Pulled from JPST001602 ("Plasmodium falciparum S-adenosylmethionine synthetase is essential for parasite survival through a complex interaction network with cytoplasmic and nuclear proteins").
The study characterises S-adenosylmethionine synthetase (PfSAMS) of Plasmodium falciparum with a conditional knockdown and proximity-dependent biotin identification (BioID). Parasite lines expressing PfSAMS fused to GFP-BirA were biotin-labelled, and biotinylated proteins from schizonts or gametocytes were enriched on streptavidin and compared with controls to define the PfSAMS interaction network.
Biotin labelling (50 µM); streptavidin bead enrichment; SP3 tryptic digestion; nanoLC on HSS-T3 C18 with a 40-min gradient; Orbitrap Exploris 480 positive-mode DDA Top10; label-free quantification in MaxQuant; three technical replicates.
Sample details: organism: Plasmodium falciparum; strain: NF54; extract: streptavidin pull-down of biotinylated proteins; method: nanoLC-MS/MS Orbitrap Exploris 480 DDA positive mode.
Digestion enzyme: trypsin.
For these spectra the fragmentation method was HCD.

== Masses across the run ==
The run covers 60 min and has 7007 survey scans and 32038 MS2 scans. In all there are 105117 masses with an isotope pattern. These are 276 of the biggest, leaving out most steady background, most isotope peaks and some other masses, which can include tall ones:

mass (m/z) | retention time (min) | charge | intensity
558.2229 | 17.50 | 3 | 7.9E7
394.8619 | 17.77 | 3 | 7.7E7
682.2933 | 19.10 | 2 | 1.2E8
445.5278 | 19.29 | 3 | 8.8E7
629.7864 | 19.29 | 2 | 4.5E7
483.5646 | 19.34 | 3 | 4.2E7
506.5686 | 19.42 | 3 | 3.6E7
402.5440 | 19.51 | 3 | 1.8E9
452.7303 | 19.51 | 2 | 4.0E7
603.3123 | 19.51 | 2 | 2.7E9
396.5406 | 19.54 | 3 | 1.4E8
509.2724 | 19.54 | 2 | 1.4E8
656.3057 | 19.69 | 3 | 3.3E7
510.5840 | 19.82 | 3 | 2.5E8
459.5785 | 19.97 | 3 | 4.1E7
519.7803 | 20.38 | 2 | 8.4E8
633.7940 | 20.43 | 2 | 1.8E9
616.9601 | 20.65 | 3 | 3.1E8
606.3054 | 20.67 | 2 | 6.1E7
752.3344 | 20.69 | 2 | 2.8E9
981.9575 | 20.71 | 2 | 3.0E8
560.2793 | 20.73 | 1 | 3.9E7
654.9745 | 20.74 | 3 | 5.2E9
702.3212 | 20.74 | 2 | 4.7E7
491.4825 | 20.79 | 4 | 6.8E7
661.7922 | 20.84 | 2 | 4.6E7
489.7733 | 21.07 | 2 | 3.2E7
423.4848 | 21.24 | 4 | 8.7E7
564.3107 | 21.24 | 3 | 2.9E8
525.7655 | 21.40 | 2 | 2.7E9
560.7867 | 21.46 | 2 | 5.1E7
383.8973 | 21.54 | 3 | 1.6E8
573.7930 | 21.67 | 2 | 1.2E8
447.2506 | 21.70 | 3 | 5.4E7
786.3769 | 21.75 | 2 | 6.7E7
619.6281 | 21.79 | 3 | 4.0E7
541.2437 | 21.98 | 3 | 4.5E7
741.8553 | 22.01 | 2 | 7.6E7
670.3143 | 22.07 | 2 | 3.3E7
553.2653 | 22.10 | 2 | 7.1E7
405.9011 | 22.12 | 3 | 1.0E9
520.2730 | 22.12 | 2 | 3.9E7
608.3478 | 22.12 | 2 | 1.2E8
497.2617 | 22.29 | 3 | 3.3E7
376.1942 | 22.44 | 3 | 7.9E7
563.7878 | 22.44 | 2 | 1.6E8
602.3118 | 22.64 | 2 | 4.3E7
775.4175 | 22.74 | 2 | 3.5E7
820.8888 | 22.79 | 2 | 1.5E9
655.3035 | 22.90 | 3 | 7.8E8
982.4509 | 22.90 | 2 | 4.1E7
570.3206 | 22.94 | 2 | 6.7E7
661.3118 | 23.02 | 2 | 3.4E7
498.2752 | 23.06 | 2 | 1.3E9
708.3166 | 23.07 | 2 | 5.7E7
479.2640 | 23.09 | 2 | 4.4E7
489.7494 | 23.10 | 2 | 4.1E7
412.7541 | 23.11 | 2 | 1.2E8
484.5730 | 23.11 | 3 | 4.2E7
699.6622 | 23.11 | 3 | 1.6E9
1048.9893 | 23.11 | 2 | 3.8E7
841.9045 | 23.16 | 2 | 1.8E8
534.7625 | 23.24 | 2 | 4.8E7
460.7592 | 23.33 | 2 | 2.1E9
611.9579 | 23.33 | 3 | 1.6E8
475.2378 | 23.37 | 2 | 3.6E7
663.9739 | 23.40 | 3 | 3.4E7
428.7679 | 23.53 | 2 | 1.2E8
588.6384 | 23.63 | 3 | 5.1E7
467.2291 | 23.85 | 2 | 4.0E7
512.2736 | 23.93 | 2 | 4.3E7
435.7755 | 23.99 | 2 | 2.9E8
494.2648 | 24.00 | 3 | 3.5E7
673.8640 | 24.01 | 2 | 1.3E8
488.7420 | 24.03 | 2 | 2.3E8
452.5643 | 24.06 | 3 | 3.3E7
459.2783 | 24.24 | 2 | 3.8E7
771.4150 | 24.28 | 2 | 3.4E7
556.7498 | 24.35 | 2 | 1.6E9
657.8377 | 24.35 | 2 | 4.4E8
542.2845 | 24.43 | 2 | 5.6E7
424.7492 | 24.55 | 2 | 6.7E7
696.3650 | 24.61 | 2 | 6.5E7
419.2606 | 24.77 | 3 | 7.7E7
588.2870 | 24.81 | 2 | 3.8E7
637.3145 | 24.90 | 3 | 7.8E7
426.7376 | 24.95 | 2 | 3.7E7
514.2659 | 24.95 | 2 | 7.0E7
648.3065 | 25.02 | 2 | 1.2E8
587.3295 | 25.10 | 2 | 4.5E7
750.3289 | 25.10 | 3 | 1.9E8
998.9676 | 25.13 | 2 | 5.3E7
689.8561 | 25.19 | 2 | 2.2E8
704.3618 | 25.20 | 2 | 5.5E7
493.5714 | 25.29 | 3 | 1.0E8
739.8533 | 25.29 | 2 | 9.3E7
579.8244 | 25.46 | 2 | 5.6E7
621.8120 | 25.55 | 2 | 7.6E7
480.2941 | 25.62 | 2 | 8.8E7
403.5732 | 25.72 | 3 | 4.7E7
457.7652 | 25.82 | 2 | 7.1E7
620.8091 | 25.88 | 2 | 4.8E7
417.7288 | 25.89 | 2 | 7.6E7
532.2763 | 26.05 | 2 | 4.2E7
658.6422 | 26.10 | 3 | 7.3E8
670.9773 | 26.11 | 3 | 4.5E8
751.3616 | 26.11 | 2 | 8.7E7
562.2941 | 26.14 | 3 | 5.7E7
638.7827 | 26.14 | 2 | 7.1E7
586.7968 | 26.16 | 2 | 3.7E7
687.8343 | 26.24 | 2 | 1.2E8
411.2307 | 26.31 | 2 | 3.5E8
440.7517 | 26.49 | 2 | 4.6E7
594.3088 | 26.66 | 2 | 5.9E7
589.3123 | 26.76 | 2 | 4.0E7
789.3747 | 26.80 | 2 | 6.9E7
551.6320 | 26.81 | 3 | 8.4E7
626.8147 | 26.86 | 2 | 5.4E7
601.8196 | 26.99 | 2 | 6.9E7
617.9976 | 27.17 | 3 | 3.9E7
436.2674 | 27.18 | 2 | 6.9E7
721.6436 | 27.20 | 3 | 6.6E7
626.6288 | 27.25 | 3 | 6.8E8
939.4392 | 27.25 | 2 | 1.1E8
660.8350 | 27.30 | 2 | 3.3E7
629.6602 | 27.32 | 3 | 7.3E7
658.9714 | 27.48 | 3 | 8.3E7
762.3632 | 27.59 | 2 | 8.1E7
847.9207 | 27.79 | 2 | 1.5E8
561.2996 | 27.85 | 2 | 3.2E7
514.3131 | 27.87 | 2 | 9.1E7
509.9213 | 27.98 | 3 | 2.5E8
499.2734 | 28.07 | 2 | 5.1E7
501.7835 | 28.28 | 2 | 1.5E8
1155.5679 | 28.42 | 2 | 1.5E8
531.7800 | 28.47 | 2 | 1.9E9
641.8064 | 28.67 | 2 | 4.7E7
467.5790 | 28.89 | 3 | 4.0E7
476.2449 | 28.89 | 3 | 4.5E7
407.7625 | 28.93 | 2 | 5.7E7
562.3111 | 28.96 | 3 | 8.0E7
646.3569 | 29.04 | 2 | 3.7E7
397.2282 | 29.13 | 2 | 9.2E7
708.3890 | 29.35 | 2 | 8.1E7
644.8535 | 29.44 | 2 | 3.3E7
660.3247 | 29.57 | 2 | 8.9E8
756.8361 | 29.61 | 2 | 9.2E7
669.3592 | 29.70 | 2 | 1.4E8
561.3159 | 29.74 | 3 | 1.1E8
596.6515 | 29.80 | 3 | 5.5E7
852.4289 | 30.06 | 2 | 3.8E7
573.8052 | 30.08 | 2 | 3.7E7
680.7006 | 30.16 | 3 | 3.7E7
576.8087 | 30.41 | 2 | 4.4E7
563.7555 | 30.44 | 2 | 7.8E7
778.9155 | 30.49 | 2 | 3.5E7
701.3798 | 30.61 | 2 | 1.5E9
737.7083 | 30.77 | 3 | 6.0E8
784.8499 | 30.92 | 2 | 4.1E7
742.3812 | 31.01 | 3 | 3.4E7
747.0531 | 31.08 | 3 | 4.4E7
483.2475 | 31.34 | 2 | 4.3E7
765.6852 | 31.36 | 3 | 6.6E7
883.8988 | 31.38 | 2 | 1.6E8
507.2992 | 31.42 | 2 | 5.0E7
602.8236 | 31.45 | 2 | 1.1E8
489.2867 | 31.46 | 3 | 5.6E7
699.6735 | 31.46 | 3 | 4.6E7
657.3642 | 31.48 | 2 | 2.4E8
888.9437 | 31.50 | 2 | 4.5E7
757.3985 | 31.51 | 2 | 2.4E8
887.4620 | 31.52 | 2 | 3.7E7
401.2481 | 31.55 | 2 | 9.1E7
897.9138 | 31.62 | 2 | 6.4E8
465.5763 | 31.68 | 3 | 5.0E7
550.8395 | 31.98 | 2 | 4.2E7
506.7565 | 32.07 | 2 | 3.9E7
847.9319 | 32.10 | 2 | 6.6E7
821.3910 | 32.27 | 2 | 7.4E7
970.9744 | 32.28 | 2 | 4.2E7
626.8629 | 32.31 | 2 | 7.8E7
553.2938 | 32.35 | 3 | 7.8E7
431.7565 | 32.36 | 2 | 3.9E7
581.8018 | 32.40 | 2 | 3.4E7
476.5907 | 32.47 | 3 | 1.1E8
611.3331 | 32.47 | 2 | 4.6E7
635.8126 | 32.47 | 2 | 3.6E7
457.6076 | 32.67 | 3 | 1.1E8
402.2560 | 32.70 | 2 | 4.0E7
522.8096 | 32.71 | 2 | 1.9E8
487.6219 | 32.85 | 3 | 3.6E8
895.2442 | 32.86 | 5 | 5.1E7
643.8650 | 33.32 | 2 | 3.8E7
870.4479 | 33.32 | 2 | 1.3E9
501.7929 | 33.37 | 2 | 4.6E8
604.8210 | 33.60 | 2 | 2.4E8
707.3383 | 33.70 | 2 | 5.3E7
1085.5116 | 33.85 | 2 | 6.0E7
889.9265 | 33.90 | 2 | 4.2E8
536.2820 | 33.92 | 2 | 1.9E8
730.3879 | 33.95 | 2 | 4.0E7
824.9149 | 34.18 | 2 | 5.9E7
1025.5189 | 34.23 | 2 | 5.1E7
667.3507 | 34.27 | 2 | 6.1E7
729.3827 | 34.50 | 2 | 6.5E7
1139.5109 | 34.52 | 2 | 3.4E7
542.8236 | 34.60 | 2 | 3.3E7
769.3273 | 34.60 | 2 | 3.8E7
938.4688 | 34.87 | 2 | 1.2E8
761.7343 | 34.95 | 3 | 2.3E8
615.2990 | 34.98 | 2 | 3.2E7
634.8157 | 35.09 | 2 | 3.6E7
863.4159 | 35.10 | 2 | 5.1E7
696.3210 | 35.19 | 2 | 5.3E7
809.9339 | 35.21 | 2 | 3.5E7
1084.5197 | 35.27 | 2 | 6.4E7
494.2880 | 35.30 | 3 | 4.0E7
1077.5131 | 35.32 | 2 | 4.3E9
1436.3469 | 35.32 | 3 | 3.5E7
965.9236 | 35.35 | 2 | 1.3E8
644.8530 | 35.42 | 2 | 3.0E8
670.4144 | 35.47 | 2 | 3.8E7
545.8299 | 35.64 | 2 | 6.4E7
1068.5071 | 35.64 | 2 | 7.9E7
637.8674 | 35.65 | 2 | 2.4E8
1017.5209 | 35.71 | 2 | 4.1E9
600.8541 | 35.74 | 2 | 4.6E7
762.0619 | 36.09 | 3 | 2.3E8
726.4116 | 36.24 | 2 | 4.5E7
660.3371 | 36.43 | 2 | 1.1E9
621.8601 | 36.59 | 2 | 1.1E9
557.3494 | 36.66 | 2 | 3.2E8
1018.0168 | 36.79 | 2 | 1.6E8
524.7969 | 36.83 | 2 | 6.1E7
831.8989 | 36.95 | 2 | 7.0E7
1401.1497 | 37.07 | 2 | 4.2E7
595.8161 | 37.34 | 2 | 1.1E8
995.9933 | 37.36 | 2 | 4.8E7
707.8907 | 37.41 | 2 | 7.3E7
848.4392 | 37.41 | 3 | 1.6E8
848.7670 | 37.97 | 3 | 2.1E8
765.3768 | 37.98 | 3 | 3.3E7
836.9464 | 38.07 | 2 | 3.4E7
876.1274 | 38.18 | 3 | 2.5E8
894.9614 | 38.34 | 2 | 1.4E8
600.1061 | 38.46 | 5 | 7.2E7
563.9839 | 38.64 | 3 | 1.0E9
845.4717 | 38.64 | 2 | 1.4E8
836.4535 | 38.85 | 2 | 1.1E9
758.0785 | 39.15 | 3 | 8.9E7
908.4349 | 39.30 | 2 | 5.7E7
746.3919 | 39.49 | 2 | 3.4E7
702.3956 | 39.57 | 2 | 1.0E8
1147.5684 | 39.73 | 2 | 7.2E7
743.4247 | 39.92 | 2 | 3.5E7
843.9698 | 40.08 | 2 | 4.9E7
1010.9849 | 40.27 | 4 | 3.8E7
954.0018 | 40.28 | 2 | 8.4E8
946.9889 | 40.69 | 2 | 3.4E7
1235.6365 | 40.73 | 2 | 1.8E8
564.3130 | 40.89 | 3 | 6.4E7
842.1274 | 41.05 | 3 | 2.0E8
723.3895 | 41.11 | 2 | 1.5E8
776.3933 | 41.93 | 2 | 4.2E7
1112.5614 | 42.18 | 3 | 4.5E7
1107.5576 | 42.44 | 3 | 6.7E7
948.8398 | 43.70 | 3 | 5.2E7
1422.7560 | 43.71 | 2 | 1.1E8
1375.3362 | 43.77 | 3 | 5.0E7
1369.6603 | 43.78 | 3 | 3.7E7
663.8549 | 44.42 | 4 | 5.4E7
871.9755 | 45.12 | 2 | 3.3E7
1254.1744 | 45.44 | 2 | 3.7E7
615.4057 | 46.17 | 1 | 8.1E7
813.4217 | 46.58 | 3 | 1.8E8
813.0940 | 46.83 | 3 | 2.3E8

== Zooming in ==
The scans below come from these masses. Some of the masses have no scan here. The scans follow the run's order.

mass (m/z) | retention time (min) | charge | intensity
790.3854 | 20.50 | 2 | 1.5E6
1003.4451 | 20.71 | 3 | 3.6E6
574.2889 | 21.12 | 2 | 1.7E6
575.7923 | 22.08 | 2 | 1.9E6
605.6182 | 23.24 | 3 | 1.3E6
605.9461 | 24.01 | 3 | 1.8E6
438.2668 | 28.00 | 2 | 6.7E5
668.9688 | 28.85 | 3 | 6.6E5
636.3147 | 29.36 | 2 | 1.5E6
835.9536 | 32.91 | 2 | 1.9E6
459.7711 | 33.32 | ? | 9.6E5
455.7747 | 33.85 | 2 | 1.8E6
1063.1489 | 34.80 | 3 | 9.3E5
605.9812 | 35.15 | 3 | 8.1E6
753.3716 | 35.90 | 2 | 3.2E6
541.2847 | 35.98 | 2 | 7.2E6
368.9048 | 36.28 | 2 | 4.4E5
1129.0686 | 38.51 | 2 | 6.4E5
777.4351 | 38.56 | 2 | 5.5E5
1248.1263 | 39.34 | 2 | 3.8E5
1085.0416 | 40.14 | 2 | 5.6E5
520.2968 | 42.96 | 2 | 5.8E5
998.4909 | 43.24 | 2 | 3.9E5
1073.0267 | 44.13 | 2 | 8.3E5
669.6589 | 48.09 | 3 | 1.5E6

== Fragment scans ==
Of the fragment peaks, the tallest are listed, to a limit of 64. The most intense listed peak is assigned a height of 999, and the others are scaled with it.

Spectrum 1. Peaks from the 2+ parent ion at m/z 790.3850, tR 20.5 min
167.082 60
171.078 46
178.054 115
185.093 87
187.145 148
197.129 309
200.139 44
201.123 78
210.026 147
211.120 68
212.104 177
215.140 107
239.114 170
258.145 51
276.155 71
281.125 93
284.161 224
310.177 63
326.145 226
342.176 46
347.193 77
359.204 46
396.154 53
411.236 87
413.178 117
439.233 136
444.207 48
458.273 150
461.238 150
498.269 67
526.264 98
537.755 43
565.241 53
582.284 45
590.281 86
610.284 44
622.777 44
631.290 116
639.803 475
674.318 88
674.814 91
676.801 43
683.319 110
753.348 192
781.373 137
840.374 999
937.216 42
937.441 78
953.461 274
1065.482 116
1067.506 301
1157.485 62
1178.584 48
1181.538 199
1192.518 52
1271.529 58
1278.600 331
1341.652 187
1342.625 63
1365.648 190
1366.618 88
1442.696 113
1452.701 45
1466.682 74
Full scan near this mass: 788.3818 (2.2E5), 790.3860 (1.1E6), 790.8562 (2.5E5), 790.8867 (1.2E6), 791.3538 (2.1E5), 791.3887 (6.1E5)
Likeliest peptide: ITSPNNISYENAEK - 99%
Labelled peaks: 167.082 = SP-18 internal; 185.093 = SP internal; 187.145 = a2; 197.129 = b2-18; 201.123 = IS internal; 212.104 = PN internal; 215.140 = b2; 258.145 = y2-18; 276.155 = y2; 284.161 = b3-18; 326.145 = PNN internal; 342.176 = NNI internal; 347.193 = y3; 413.178 = SPNN internal; 439.233 = PNNI internal; 444.207 = y4-17; 461.238 = y4; 526.264 = PNNIS internal; 590.281 = y5; 610.284 = b6-17; 631.290 = y11-17(2+); 639.803 = y11(2+); 674.318 = y12-18(2+); 674.814 = y12-17(2+); 683.319 = y12(2+); 753.348 = y6; 781.373 = precursor-18(2+); 840.374 = y7; 953.461 = y8; 1067.506 = y9; 1181.538 = y10; 1278.600 = y11; 1365.648 = y12; 1466.682 = y13

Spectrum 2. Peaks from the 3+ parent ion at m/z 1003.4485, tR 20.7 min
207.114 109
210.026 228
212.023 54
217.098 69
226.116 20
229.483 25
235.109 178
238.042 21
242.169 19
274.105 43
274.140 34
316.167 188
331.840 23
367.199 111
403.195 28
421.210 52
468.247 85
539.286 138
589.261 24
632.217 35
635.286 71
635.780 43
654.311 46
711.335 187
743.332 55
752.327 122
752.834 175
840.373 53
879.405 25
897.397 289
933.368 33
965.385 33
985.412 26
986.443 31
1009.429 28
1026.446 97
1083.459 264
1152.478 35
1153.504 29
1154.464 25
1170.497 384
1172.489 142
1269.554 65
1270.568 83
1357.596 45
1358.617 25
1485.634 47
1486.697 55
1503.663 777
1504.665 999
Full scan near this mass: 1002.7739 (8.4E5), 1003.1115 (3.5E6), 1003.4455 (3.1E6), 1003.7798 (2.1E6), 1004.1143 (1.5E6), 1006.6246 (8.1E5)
Likeliest peptide: unknown

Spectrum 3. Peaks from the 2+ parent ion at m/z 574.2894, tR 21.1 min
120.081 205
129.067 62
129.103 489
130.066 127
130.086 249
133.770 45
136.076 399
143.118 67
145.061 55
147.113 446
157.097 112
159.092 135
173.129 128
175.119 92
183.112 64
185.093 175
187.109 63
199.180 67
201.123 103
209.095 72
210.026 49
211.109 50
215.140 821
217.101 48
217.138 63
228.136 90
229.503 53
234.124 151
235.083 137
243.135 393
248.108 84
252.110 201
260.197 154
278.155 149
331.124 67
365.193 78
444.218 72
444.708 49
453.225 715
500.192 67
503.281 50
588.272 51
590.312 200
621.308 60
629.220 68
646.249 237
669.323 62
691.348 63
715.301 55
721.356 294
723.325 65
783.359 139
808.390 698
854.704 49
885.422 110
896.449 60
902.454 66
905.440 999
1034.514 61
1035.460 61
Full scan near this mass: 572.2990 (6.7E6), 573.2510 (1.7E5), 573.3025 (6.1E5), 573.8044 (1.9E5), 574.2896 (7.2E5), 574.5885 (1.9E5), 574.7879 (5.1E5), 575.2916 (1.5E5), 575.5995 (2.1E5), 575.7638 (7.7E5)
Likeliest peptide: IEPSMSNEIK - 99%
Labelled peaks: 129.103 = y1-18; 130.086 = y1-17; 147.113 = y1; 157.097 = PS-28 internal; 185.093 = PS internal; 215.140 = a2; 243.135 = b2; 260.197 = y2; 331.124 = SNE internal; 444.218 = y8-18(2+); 444.708 = y8-17(2+); 453.225 = y8(2+); 503.281 = y4; 590.312 = y5; 646.249 = PSMSNE internal; 721.356 = y6; 808.390 = y7; 905.440 = y8

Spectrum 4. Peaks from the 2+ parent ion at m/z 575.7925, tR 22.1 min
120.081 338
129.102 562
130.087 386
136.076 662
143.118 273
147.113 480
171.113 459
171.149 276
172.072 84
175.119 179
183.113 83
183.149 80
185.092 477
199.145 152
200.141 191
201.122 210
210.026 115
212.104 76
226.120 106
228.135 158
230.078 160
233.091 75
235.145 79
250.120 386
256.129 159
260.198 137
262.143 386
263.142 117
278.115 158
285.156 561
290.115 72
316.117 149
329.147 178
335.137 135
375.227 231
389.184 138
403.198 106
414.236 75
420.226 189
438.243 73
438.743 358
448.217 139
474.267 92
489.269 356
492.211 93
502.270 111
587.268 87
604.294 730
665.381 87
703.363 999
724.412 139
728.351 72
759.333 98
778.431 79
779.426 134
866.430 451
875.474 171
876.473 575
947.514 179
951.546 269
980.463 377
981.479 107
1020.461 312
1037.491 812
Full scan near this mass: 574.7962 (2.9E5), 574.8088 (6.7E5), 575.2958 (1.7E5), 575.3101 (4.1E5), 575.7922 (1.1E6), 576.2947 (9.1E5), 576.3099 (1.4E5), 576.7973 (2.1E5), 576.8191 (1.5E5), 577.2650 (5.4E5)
Likeliest peptide: LGNYVDNIDK - 99%
Labelled peaks: 129.102 = y1-18; 130.087 = y1-17; 136.076 = immonium Y; 143.118 = a2; 147.113 = y1; 171.113 = b2; 172.072 = GN internal; 200.141 = NI-28 internal; 228.135 = NI internal; 230.078 = DN internal; 235.145 = YV-28 internal; 250.120 = NY-28 internal; 262.143 = y2; 263.142 = YV internal; 278.115 = NY internal; 285.156 = b3; 329.147 = VDN internal; 335.137 = GNY internal; 375.227 = y3; 420.226 = a4; 448.217 = b4; 489.269 = y4; 492.211 = NYVD internal; 587.268 = y5-17; 604.294 = y5; 703.363 = y6; 759.333 = b7-17; 866.430 = y7; 980.463 = y8; 1020.461 = y9-17; 1037.491 = y9

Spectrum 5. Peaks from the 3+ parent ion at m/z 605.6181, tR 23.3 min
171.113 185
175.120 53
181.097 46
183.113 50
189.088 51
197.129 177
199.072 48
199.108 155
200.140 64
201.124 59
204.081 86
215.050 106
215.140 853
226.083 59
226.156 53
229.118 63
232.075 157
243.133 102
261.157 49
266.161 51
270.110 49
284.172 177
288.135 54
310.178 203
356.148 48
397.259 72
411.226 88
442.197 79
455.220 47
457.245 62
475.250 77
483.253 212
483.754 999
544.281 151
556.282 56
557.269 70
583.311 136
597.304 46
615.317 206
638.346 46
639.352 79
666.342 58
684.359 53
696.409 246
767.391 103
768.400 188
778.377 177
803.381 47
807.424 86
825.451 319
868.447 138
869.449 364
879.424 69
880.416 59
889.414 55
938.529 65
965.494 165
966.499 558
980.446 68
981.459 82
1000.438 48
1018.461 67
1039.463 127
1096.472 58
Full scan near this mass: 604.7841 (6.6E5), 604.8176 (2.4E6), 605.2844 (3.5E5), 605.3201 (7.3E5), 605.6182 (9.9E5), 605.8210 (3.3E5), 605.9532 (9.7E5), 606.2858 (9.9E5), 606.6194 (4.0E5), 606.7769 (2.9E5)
Likeliest peptide: AC(+57.02)ENGGSSNIEGEILHK - 90%
Labelled peaks: 204.081 = a2; 232.075 = b2; 266.161 = y2-18; 284.172 = y2; 397.259 = y3; 696.409 = y6; 807.424 = y7-18; 825.451 = y7; 938.529 = y8
Looks chimeric with: EIPTENITYK, 2+, precursor 604.32. Ions: 243.133 = b2; 310.178 = y2; 411.226 = y3; 767.391 = y6; 868.447 = y7; 965.494 = y8

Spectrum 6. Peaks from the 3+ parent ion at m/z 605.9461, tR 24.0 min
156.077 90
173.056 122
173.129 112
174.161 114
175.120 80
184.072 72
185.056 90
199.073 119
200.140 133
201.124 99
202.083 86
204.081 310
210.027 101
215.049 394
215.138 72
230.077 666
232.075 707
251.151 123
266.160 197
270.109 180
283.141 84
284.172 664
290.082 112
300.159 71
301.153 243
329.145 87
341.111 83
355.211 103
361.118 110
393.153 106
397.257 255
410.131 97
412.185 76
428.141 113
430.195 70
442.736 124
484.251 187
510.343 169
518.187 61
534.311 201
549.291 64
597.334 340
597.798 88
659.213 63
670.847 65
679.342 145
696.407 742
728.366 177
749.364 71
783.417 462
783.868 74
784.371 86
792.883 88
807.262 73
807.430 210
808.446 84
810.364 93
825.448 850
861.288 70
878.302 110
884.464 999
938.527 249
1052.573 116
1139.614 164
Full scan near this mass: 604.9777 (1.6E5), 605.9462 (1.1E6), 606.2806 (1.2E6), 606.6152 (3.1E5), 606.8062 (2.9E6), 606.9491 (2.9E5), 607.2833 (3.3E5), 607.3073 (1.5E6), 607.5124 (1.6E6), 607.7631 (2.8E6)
Against scan 5, this peptide measures about 0.98 Da heavier. Recurring here: scan 5's b2, y2, y3, y6, y7 and y8.
Likeliest peptide: AC(+57.02)EN(+0.98)GGSSNIEGEILHK - 99%
Labelled peaks: 173.056 = N(+0.98)G internal; 184.072 = SN-18 internal; 202.083 = SN internal; 204.081 = a2; 230.077 = N(+0.98)GG internal; 232.075 = b2; 251.151 = LH internal; 266.160 = y2-18; 284.172 = y2; 290.082 = C(+57.02)E internal; 300.159 = IEG internal; 361.118 = b3; 397.257 = y3; 510.343 = y4; 659.213 = b7-18; 670.847 = y13(2+); 696.407 = y6; 728.366 = y14(2+); 783.868 = y15-18(2+); 784.371 = y15-17(2+); 792.883 = y15(2+); 807.430 = y7-18; 825.448 = y7; 878.302 = b9; 938.527 = y8; 1052.573 = y9; 1139.614 = y10

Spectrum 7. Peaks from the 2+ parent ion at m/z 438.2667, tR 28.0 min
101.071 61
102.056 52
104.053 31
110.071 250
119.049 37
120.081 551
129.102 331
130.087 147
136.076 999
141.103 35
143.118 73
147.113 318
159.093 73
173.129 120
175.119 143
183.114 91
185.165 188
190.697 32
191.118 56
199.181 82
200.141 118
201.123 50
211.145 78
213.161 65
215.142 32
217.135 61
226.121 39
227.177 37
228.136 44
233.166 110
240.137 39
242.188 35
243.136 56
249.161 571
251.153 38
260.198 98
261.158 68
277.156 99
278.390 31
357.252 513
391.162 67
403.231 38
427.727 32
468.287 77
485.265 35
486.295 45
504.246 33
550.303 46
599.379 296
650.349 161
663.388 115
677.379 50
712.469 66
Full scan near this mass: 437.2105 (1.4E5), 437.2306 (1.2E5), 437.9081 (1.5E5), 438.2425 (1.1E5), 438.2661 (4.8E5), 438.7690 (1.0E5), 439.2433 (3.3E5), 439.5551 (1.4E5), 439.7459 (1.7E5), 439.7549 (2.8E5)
Likeliest peptide: YIIEPLK - 99%
Labelled peaks: 102.056 = immonium E; 129.102 = y1-18; 130.087 = y1-17; 136.076 = immonium Y; 147.113 = y1; 199.181 = II-28 internal; 211.145 = PL internal; 215.142 = IE-28 internal; 227.177 = II internal; 242.188 = y2-18; 243.136 = IE internal; 249.161 = a2; 260.198 = y2; 277.156 = b2; 357.252 = y3; 468.287 = y4-18; 486.295 = y4; 599.379 = y5; 712.469 = y6

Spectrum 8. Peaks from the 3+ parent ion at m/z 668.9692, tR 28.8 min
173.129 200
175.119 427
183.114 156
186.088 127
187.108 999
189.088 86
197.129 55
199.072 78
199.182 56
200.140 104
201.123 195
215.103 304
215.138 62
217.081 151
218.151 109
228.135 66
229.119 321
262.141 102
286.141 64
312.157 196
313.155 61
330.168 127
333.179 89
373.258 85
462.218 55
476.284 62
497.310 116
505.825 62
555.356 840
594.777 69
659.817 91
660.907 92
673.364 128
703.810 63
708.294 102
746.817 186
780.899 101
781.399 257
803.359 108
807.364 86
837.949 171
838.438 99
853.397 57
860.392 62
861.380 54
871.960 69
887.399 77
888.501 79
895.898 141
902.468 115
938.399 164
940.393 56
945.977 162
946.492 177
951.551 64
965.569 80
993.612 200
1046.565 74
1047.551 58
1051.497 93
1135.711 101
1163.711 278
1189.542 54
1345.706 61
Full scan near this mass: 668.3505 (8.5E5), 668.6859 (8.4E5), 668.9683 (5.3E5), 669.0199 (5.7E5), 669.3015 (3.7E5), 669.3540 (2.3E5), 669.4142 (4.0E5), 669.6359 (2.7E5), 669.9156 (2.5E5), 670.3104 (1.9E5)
Likeliest peptide: DVANLSGC(+57.02)HIMVMDEADK - 99%
Labelled peaks: 187.108 = a2; 215.103 = b2; 262.141 = y2; 286.141 = b3; 333.179 = y3; 462.218 = y4; 594.777 = y10(2+); 708.294 = y6; 746.817 = y13(2+); 803.359 = y14(2+); 807.364 = y7; 860.392 = y15(2+); 887.399 = y16-17(2+); 895.898 = y16(2+); 938.399 = y8; 1051.497 = y9

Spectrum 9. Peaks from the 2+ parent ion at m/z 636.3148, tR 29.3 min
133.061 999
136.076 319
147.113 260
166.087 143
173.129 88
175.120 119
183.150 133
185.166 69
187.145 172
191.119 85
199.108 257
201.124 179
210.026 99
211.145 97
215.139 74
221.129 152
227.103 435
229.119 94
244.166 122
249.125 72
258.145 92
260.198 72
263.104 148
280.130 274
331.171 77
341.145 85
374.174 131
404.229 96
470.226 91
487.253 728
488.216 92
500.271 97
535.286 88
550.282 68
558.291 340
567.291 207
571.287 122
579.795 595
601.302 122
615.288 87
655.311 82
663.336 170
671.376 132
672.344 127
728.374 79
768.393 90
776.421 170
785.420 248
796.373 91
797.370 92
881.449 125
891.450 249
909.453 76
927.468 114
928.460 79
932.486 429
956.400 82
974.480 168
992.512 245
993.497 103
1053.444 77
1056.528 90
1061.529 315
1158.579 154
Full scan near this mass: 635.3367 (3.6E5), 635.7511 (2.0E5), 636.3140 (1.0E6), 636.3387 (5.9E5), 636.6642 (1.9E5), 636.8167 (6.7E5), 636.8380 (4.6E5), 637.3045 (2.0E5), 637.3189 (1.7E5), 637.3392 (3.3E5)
Likeliest peptide: KLEEYLDTFN - 99%
Labelled peaks: 133.061 = y1; 136.076 = immonium Y; 263.104 = y2-17; 280.130 = y2; 500.271 = b4; 663.336 = b5; 776.421 = b6; 891.450 = b7; 974.480 = b8-18

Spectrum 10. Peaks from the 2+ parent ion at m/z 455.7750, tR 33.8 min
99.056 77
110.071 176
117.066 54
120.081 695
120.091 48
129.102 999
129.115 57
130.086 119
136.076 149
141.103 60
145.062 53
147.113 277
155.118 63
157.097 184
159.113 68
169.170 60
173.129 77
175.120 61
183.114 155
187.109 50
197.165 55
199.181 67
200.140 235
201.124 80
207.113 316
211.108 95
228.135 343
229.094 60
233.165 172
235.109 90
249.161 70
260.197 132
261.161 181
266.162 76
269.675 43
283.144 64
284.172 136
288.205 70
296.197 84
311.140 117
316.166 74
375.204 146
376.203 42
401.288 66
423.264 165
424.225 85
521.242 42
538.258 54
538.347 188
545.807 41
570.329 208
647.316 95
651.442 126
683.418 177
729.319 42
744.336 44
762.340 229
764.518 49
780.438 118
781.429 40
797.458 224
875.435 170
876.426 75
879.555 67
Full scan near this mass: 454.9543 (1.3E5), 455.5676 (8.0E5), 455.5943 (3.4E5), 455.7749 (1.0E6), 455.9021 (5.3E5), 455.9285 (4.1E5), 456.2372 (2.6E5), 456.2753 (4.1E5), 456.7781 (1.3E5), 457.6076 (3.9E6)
Likeliest peptide: INIFYIK - 99%
Labelled peaks: 120.081 = immonium F; 129.102 = y1-18; 130.086 = y1-17; 136.076 = immonium Y; 147.113 = y1; 200.140 = a2; 211.108 = b2-17; 228.135 = b2; 260.197 = y2; 375.204 = NIF internal; 423.264 = y3; 424.225 = IFY internal; 570.329 = y4; 683.418 = y5; 780.438 = y6-17; 797.458 = y6

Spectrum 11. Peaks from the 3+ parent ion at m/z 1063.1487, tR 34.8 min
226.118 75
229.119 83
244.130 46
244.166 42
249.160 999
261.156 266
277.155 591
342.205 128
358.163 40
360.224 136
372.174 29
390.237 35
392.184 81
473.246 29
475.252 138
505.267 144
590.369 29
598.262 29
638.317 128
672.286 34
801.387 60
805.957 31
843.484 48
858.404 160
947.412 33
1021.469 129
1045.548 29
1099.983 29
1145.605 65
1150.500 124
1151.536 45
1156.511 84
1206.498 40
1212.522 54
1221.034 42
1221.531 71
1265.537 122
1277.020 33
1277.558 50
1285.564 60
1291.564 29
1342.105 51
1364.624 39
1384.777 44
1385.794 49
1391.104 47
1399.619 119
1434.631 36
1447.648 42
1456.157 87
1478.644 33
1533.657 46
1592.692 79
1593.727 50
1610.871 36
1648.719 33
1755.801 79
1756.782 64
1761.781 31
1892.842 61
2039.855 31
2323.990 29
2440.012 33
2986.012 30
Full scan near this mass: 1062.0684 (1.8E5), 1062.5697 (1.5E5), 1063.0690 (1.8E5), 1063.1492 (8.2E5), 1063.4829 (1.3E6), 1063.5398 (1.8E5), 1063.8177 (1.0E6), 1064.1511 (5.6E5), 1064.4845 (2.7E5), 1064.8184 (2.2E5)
Likeliest peptide: YLIDLEENASFHYNNVDEYGYYDVNK - 99%
Labelled peaks: 229.119 = ID internal; 244.130 = y2-17; 249.160 = a2; 261.156 = y2; 277.155 = b2; 342.205 = LID internal; 358.163 = DLE internal; 360.224 = y3; 390.237 = b3; 392.184 = y6-18(2+); 475.252 = y4; 505.267 = b4; 638.317 = y5; 801.387 = y6; 858.404 = y7; 1021.469 = y8; 1150.500 = y9; 1156.511 = y19(2+); 1212.522 = y20-17(2+); 1221.034 = y20(2+); 1221.531 = y20(2+) iso1; 1265.537 = y10; 1277.020 = y21-17(2+); 1285.564 = y21(2+); 1342.105 = y22(2+); 1364.624 = y11; 1391.104 = y23-17(2+); 1399.619 = y23(2+); 1447.648 = y24-17(2+); 1456.157 = y24(2+); 1478.644 = y12; 1592.692 = y13; 1892.842 = y15; 2039.855 = y16

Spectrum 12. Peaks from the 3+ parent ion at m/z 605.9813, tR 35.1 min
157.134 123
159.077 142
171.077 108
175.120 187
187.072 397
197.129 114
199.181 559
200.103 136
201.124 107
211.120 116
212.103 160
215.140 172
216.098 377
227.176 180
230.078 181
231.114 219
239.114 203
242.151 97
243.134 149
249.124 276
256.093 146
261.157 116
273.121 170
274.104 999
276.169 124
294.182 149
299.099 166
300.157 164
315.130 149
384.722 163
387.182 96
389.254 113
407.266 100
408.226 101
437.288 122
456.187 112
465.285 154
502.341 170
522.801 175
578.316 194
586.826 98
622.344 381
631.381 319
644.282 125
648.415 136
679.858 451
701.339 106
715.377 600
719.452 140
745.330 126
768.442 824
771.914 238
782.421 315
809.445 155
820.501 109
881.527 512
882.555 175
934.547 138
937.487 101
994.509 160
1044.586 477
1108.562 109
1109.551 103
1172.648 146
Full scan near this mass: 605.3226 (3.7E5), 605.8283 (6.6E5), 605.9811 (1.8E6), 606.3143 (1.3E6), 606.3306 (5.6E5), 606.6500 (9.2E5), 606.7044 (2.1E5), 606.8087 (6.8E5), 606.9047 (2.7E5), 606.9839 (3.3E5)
Likeliest peptide: SGELADAQYLHELLTR - 99%
Labelled peaks: 159.077 = GE-28 internal; 175.120 = y1; 187.072 = GE internal; 197.129 = LT-18 internal; 199.181 = LL-28 internal; 200.103 = AQ internal; 215.140 = LT internal; 227.176 = LL internal; 243.134 = EL internal; 256.093 = b3-18; 274.104 = b3; 276.169 = y2; 300.157 = GEL internal; 315.130 = DAQ internal; 384.722 = y6(2+); 387.182 = b4; 389.254 = y3; 502.341 = y4; 522.801 = y8(2+); 578.316 = y9-17(2+); 586.826 = y9(2+); 622.344 = y10(2+); 631.381 = y5; 644.282 = b7; 679.858 = y11(2+); 715.377 = y12(2+); 768.442 = y6; 771.914 = y13(2+); 881.527 = y7; 1044.586 = y8; 1172.648 = y9

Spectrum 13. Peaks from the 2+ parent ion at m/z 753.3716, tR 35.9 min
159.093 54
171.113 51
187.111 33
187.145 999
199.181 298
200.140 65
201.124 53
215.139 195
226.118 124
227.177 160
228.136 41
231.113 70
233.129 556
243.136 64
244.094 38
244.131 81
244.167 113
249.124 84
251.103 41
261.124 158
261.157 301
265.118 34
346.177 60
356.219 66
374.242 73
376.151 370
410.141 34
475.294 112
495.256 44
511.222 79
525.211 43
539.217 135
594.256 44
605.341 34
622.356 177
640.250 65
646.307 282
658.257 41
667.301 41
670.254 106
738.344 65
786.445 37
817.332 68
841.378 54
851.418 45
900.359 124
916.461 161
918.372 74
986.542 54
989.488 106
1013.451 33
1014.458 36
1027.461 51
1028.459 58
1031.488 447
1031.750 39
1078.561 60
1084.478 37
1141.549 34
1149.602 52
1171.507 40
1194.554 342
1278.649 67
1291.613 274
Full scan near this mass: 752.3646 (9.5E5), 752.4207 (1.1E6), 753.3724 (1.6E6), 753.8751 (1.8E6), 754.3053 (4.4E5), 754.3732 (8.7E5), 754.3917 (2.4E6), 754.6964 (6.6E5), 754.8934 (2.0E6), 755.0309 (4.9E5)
Likeliest peptide: TLPYDYMFTINK - 99%
Labelled peaks: 187.145 = a2; 200.140 = IN-28 internal; 215.139 = b2; 228.136 = IN internal; 231.113 = FT-18 internal; 233.129 = PY-28 internal; 244.131 = y2-17; 249.124 = FT internal; 261.124 = PY internal; 261.157 = y2; 374.242 = y3; 376.151 = PYD internal; 410.141 = DYM internal; 475.294 = y4; 539.217 = PYDY internal; 622.356 = y5; 646.307 = y10(2+); 670.254 = PYDYM internal; 916.461 = y7; 1013.451 = b8-18; 1014.458 = y8-17; 1031.488 = y8; 1194.554 = y9; 1291.613 = y10

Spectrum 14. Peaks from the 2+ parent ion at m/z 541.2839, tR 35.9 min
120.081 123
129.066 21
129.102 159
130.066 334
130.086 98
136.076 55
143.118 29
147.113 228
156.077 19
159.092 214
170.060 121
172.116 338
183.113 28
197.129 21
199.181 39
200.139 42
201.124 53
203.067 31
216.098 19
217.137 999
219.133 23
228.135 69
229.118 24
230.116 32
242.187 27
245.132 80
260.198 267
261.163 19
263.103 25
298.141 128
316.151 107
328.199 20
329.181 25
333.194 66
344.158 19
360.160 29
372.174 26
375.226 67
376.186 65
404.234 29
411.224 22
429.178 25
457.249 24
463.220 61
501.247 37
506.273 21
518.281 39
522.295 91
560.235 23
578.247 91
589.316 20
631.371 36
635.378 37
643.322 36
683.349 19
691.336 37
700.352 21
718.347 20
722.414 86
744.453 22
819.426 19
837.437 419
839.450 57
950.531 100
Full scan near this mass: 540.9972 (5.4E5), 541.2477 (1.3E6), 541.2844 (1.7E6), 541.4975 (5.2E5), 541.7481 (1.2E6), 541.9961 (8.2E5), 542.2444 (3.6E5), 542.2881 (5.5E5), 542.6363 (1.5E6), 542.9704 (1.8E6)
Likeliest peptide: MIDSIFDIK - 99%
Labelled peaks: 120.081 = immonium F; 129.102 = y1-18; 130.086 = y1-17; 147.113 = y1; 183.113 = SI-18 internal; 201.124 = SI internal; 203.067 = DS internal; 217.137 = a2; 229.118 = ID internal; 242.187 = y2-18; 245.132 = b2; 260.198 = y2; 261.163 = IF internal; 263.103 = FD internal; 298.141 = IDS-18 internal; 316.151 = IDS internal; 360.160 = b3; 375.226 = y3; 376.186 = IFD internal; 429.178 = b4-18; 463.220 = DSIF internal; 522.295 = y4; 635.378 = y5; 722.414 = y6; 819.426 = y7-18; 837.437 = y7; 950.531 = y8

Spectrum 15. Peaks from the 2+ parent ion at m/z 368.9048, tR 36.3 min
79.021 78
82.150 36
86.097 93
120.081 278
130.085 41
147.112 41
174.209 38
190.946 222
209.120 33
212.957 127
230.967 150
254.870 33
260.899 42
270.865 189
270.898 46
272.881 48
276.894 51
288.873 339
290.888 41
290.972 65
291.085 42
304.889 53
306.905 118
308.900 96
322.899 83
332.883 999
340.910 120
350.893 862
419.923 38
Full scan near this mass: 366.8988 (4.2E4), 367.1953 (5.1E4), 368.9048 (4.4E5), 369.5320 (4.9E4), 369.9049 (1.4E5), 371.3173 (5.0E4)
Likeliest peptide: unassigned

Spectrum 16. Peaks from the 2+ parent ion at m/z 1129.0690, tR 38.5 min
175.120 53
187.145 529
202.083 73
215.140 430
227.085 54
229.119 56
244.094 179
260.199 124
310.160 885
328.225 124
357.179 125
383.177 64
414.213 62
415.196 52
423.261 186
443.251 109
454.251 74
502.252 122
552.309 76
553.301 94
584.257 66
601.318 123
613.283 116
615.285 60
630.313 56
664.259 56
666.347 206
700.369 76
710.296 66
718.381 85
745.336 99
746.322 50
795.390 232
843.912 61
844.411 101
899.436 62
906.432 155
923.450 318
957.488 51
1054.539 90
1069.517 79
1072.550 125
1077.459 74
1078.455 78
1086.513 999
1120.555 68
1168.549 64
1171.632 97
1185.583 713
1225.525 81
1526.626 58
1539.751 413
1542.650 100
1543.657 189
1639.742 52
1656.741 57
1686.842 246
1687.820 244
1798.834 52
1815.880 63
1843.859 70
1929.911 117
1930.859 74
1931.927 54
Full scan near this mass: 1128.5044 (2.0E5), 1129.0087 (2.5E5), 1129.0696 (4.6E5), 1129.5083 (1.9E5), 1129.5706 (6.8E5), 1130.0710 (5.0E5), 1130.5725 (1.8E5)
Likeliest peptide: TLLDQFK(+226.08)VYQENEYIK - 90%
Labelled peaks: 187.145 = a2; 215.140 = b2; 229.119 = LD internal; 244.094 = DQ internal; 260.199 = y2; 328.225 = b3; 357.179 = LDQ internal; 423.261 = y3; 443.251 = b4; 454.251 = K(+226.08)V internal; 502.252 = FK(+226.08) internal; 552.309 = y4; 553.301 = b5-18; 601.318 = FK(+226.08)V internal; 630.313 = QFK(+226.08) internal; 666.347 = y5; 700.369 = b6-18; 718.381 = b6; 745.336 = DQFK(+226.08) internal; 795.390 = y6; 843.912 = y11(2+); 844.411 = b12-18(2+); 899.436 = y12-17(2+); 906.432 = y7-17; 923.450 = y7; 1054.539 = b7-18; 1072.550 = b7; 1086.513 = y8; 1120.555 = precursor-17(2+); 1168.549 = y9-17; 1171.632 = b8; 1185.583 = y9; 1539.751 = y10; 1687.820 = b12-18; 1929.911 = y13

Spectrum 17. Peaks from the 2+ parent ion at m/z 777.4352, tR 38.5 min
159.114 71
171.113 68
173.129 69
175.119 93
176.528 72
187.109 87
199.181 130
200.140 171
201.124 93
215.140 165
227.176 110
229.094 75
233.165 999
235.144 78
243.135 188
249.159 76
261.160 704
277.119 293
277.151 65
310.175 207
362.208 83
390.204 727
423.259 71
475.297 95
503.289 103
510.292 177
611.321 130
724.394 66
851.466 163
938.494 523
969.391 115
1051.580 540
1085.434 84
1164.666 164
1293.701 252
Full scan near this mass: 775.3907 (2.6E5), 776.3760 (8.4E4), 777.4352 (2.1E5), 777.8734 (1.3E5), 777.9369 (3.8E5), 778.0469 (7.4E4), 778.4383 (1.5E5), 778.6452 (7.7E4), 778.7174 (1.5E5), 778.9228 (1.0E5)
Likeliest peptide: LFEIISNNLSIYK - 99%
Labelled peaks: 173.129 = IS-28 internal; 199.181 = II-28 internal; 201.124 = IS internal; 215.140 = EI-28 internal; 227.176 = II internal; 229.094 = NN internal; 233.165 = a2; 243.135 = EI internal; 261.160 = b2; 277.119 = FE internal; 310.175 = y2; 362.208 = a3; 390.204 = b3; 423.259 = y3; 503.289 = b4; 510.292 = y4; 851.466 = y7; 938.494 = y8; 1051.580 = y9; 1164.666 = y10; 1293.701 = y11

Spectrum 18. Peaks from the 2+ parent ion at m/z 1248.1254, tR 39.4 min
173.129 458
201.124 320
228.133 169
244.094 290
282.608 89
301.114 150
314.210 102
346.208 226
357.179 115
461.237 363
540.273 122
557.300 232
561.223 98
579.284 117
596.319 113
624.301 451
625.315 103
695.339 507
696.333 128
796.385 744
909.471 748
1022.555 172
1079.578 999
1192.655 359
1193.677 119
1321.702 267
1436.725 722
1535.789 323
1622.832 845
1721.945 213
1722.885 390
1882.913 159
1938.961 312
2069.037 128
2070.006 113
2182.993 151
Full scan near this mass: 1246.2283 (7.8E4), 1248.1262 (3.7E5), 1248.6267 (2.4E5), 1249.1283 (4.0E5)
Likeliest peptide: SIINEGC(+57.02)VSVDEIGILTAYDAQK - 99%
Labelled peaks: 173.129 = a2; 201.124 = b2; 228.133 = IN internal; 244.094 = NE internal; 301.114 = NEG internal; 314.210 = b3; 346.208 = y3; 357.179 = INE internal; 461.237 = y4; 540.273 = b5-17; 557.300 = b5; 624.301 = y5; 695.339 = y6; 796.385 = y7; 909.471 = y8; 1022.555 = y9; 1079.578 = y10; 1192.655 = y11; 1321.702 = y12; 1436.725 = y13; 1535.789 = y14; 1622.832 = y15; 1938.961 = y18

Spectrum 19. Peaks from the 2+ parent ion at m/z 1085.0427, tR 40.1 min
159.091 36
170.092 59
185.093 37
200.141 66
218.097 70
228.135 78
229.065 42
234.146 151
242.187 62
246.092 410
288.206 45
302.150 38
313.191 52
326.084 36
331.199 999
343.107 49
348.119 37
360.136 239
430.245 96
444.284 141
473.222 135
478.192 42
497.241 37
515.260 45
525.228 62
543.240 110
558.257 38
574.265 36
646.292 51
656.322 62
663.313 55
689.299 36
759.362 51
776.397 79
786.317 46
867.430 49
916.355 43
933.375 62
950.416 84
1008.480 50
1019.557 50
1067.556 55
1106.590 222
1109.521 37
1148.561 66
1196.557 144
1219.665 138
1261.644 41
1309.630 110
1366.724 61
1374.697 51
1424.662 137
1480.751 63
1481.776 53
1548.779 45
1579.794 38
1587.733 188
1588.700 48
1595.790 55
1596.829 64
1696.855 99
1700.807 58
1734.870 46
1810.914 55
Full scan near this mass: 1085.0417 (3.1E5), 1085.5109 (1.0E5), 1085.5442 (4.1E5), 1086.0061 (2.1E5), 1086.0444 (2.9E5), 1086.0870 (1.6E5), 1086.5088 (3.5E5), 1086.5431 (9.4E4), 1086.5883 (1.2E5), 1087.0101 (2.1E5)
Likeliest peptide: NMNLTDNFISSNLNFIPSK - 99%
Labelled peaks: 185.093 = PS internal; 200.141 = NL-28 internal; 218.097 = a2; 228.135 = NL internal; 229.065 = b2-17; 234.146 = y2; 246.092 = b2; 313.191 = y3-18; 331.199 = y3; 343.107 = b3-17; 360.136 = b3; 444.284 = y4; 473.222 = b4; 478.192 = TDNF internal; 574.265 = b5; 689.299 = b6; 786.317 = b7-17; 933.375 = b8-17; 950.416 = b8; 1019.557 = y9; 1106.590 = y10; 1219.665 = y11; 1366.724 = y12; 1480.751 = y13; 1595.790 = y14; 1696.855 = y15
Looks chimeric with: GYSYLYDLSTSFNELENR, 2+, precursor 1086.01. Ions: 1008.480 = y8; 1109.521 = y9; 1196.557 = y10; 1424.662 = y12; 1587.733 = y13

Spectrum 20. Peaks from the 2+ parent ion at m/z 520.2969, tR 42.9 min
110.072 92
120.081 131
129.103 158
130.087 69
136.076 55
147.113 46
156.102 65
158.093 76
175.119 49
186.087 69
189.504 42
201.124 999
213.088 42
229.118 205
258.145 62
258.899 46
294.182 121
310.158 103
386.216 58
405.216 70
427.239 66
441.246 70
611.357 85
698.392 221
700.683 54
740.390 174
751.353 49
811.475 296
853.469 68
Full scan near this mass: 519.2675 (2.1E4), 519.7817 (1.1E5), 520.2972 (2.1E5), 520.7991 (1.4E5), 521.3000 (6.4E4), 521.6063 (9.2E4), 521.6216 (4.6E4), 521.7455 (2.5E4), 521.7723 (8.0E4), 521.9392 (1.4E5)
Likeliest peptide: DILSGLFFK - 99%
Labelled peaks: 120.081 = immonium F; 129.103 = y1-18; 130.087 = y1-17; 147.113 = y1; 201.124 = a2; 229.118 = b2; 258.145 = LSG internal; 294.182 = y2; 405.216 = SGLF internal; 441.246 = y3; 611.357 = y5; 698.392 = y6; 811.475 = y7

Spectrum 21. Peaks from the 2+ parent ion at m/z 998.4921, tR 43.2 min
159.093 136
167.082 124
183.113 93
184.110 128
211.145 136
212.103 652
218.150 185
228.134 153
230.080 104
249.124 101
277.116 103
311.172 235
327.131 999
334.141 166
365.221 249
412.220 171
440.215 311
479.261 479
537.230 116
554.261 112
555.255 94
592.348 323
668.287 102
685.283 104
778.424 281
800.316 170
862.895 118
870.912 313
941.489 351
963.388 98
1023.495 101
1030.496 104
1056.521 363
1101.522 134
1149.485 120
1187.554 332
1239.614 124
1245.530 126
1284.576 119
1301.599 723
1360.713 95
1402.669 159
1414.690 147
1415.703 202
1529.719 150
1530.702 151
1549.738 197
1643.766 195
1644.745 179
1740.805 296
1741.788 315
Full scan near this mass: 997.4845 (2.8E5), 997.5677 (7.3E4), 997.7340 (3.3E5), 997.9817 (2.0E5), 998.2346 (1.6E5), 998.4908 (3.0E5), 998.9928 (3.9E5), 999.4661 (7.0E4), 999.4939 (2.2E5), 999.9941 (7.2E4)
Likeliest peptide: AALPNDINMDYWLNFAK - 99%
Labelled peaks: 159.093 = immonium W; 184.110 = PN-28 internal; 211.145 = LP internal; 212.103 = PN internal; 218.150 = y2; 228.134 = IN internal; 230.080 = ND internal; 327.131 = PND internal; 365.221 = y3; 440.215 = LPND internal; 479.261 = y4; 554.261 = PNDIN internal; 592.348 = y5; 778.424 = y6; 870.912 = y14(2+); 941.489 = y7; 1056.521 = y8; 1187.554 = y9; 1284.576 = y10-17; 1301.599 = y10; 1414.690 = y11; 1415.703 = y11 iso1; 1529.719 = y12; 1643.766 = y13; 1740.805 = y14

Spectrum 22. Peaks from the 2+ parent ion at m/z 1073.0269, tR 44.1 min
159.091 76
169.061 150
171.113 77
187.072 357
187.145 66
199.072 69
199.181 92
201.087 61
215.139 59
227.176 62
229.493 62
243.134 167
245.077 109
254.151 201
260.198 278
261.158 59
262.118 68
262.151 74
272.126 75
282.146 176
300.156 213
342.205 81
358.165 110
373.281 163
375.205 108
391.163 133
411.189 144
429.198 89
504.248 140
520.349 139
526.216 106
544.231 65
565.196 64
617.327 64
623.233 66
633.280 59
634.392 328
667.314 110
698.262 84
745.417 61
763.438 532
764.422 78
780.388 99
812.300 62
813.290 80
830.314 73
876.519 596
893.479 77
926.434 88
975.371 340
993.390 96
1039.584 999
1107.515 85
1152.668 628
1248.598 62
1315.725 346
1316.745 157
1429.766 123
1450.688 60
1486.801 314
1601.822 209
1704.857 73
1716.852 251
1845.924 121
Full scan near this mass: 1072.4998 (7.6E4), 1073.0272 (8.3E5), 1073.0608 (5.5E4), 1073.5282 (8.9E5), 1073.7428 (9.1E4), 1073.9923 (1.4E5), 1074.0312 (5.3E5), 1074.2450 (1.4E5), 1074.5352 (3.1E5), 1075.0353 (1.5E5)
Likeliest peptide: EGLEDDGNYLYIENFILK - 99%
Labelled peaks: 169.061 = b2-18; 171.113 = GL internal; 187.072 = b2; 199.181 = IL-28 internal; 215.139 = LE-28 internal; 227.176 = IL internal; 243.134 = LE internal; 245.077 = ED internal; 260.198 = y2; 261.158 = FI internal; 262.118 = NF internal; 282.146 = b3-18; 300.156 = b3; 373.281 = y3; 375.205 = NFI internal; 391.163 = ENF internal; 411.189 = b4-18; 429.198 = b4; 504.248 = IENF internal; 520.349 = y4; 526.216 = b5-18; 544.231 = b5; 634.392 = y5; 698.262 = b7-18; 745.417 = y6-18; 763.438 = y6; 812.300 = b8-18; 813.290 = b8-17; 830.314 = b8; 876.519 = y7; 975.371 = b9-18; 993.390 = b9; 1039.584 = y8; 1152.668 = y9; 1315.725 = y10; 1429.766 = y11; 1486.801 = y12; 1601.822 = y13; 1716.852 = y14

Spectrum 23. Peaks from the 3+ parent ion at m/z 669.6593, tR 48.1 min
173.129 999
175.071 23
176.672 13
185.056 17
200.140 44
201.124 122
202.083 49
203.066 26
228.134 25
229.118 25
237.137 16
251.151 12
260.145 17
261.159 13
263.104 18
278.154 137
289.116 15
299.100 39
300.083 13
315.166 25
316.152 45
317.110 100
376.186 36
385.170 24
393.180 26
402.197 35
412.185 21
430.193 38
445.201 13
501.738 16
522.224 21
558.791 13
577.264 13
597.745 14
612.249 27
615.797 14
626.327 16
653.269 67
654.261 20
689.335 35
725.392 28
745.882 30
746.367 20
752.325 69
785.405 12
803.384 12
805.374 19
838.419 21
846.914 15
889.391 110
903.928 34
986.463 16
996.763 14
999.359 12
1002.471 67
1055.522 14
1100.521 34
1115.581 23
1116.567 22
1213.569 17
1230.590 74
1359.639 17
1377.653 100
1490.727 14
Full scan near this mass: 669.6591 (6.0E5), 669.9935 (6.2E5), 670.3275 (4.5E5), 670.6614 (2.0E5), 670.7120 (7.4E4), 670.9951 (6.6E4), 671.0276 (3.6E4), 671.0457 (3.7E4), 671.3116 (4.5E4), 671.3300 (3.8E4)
Likeliest peptide: SIDSNIFDLLHVMEDMK - 99%
Labelled peaks: 173.129 = a2; 175.071 = DS-28 internal; 185.056 = DS-18 internal; 200.140 = NI-28 internal; 201.124 = b2; 202.083 = SN internal; 203.066 = DS internal; 228.134 = NI internal; 229.118 = ID internal; 237.137 = HV internal; 251.151 = LH internal; 260.145 = y2-18; 261.159 = IF internal; 263.104 = FD internal; 278.154 = y2; 299.100 = DSN-18 internal; 315.166 = SNI internal; 316.152 = b3; 317.110 = DSN internal; 376.186 = IFD internal; 385.170 = b4-18; 393.180 = y3; 430.193 = IDSN internal; 445.201 = y7(2+); 501.738 = y8(2+); 522.224 = y4; 615.797 = y10(2+); 653.269 = y5; 689.335 = y11(2+); 745.882 = y12(2+); 752.325 = y6; 889.391 = y7; 903.928 = y15(2+); 1002.471 = y8; 1213.569 = y10-17; 1230.590 = y10; 1359.639 = y11-18; 1377.653 = y11; 1490.727 = y12

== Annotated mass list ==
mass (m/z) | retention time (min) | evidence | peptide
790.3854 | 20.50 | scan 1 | ITSPNNISYENAEK
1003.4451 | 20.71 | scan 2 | no label
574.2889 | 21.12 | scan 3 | IEPSMSNEIK
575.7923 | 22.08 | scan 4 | LGNYVDNIDK
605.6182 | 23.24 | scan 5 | AC(+57.02)ENGGSSNIEGEILHK
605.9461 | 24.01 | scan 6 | AC(+57.02)EN(+0.98)GGSSNIEGEILHK
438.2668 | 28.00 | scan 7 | YIIEPLK
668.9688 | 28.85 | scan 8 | DVANLSGC(+57.02)HIMVMDEADK
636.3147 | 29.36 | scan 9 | KLEEYLDTFN
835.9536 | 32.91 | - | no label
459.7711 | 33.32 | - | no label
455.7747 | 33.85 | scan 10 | INIFYIK
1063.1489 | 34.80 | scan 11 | YLIDLEENASFHYNNVDEYGYYDVNK
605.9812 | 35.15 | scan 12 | SGELADAQYLHELLTR
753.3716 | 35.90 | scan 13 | TLPYDYMFTINK
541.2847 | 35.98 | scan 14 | MIDSIFDIK
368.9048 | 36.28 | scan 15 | no label
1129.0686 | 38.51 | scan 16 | TLLDQFK(+226.08)VYQENEYIK
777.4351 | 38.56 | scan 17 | LFEIISNNLSIYK
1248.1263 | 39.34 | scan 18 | SIINEGC(+57.02)VSVDEIGILTAYDAQK
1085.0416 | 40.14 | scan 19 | NMNLTDNFISSNLNFIPSK
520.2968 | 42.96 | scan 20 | DILSGLFFK
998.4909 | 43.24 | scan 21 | AALPNDINMDYWLNFAK
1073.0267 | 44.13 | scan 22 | EGLEDDGNYLYIENFILK
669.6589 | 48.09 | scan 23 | SIDSNIFDLLHVMEDMK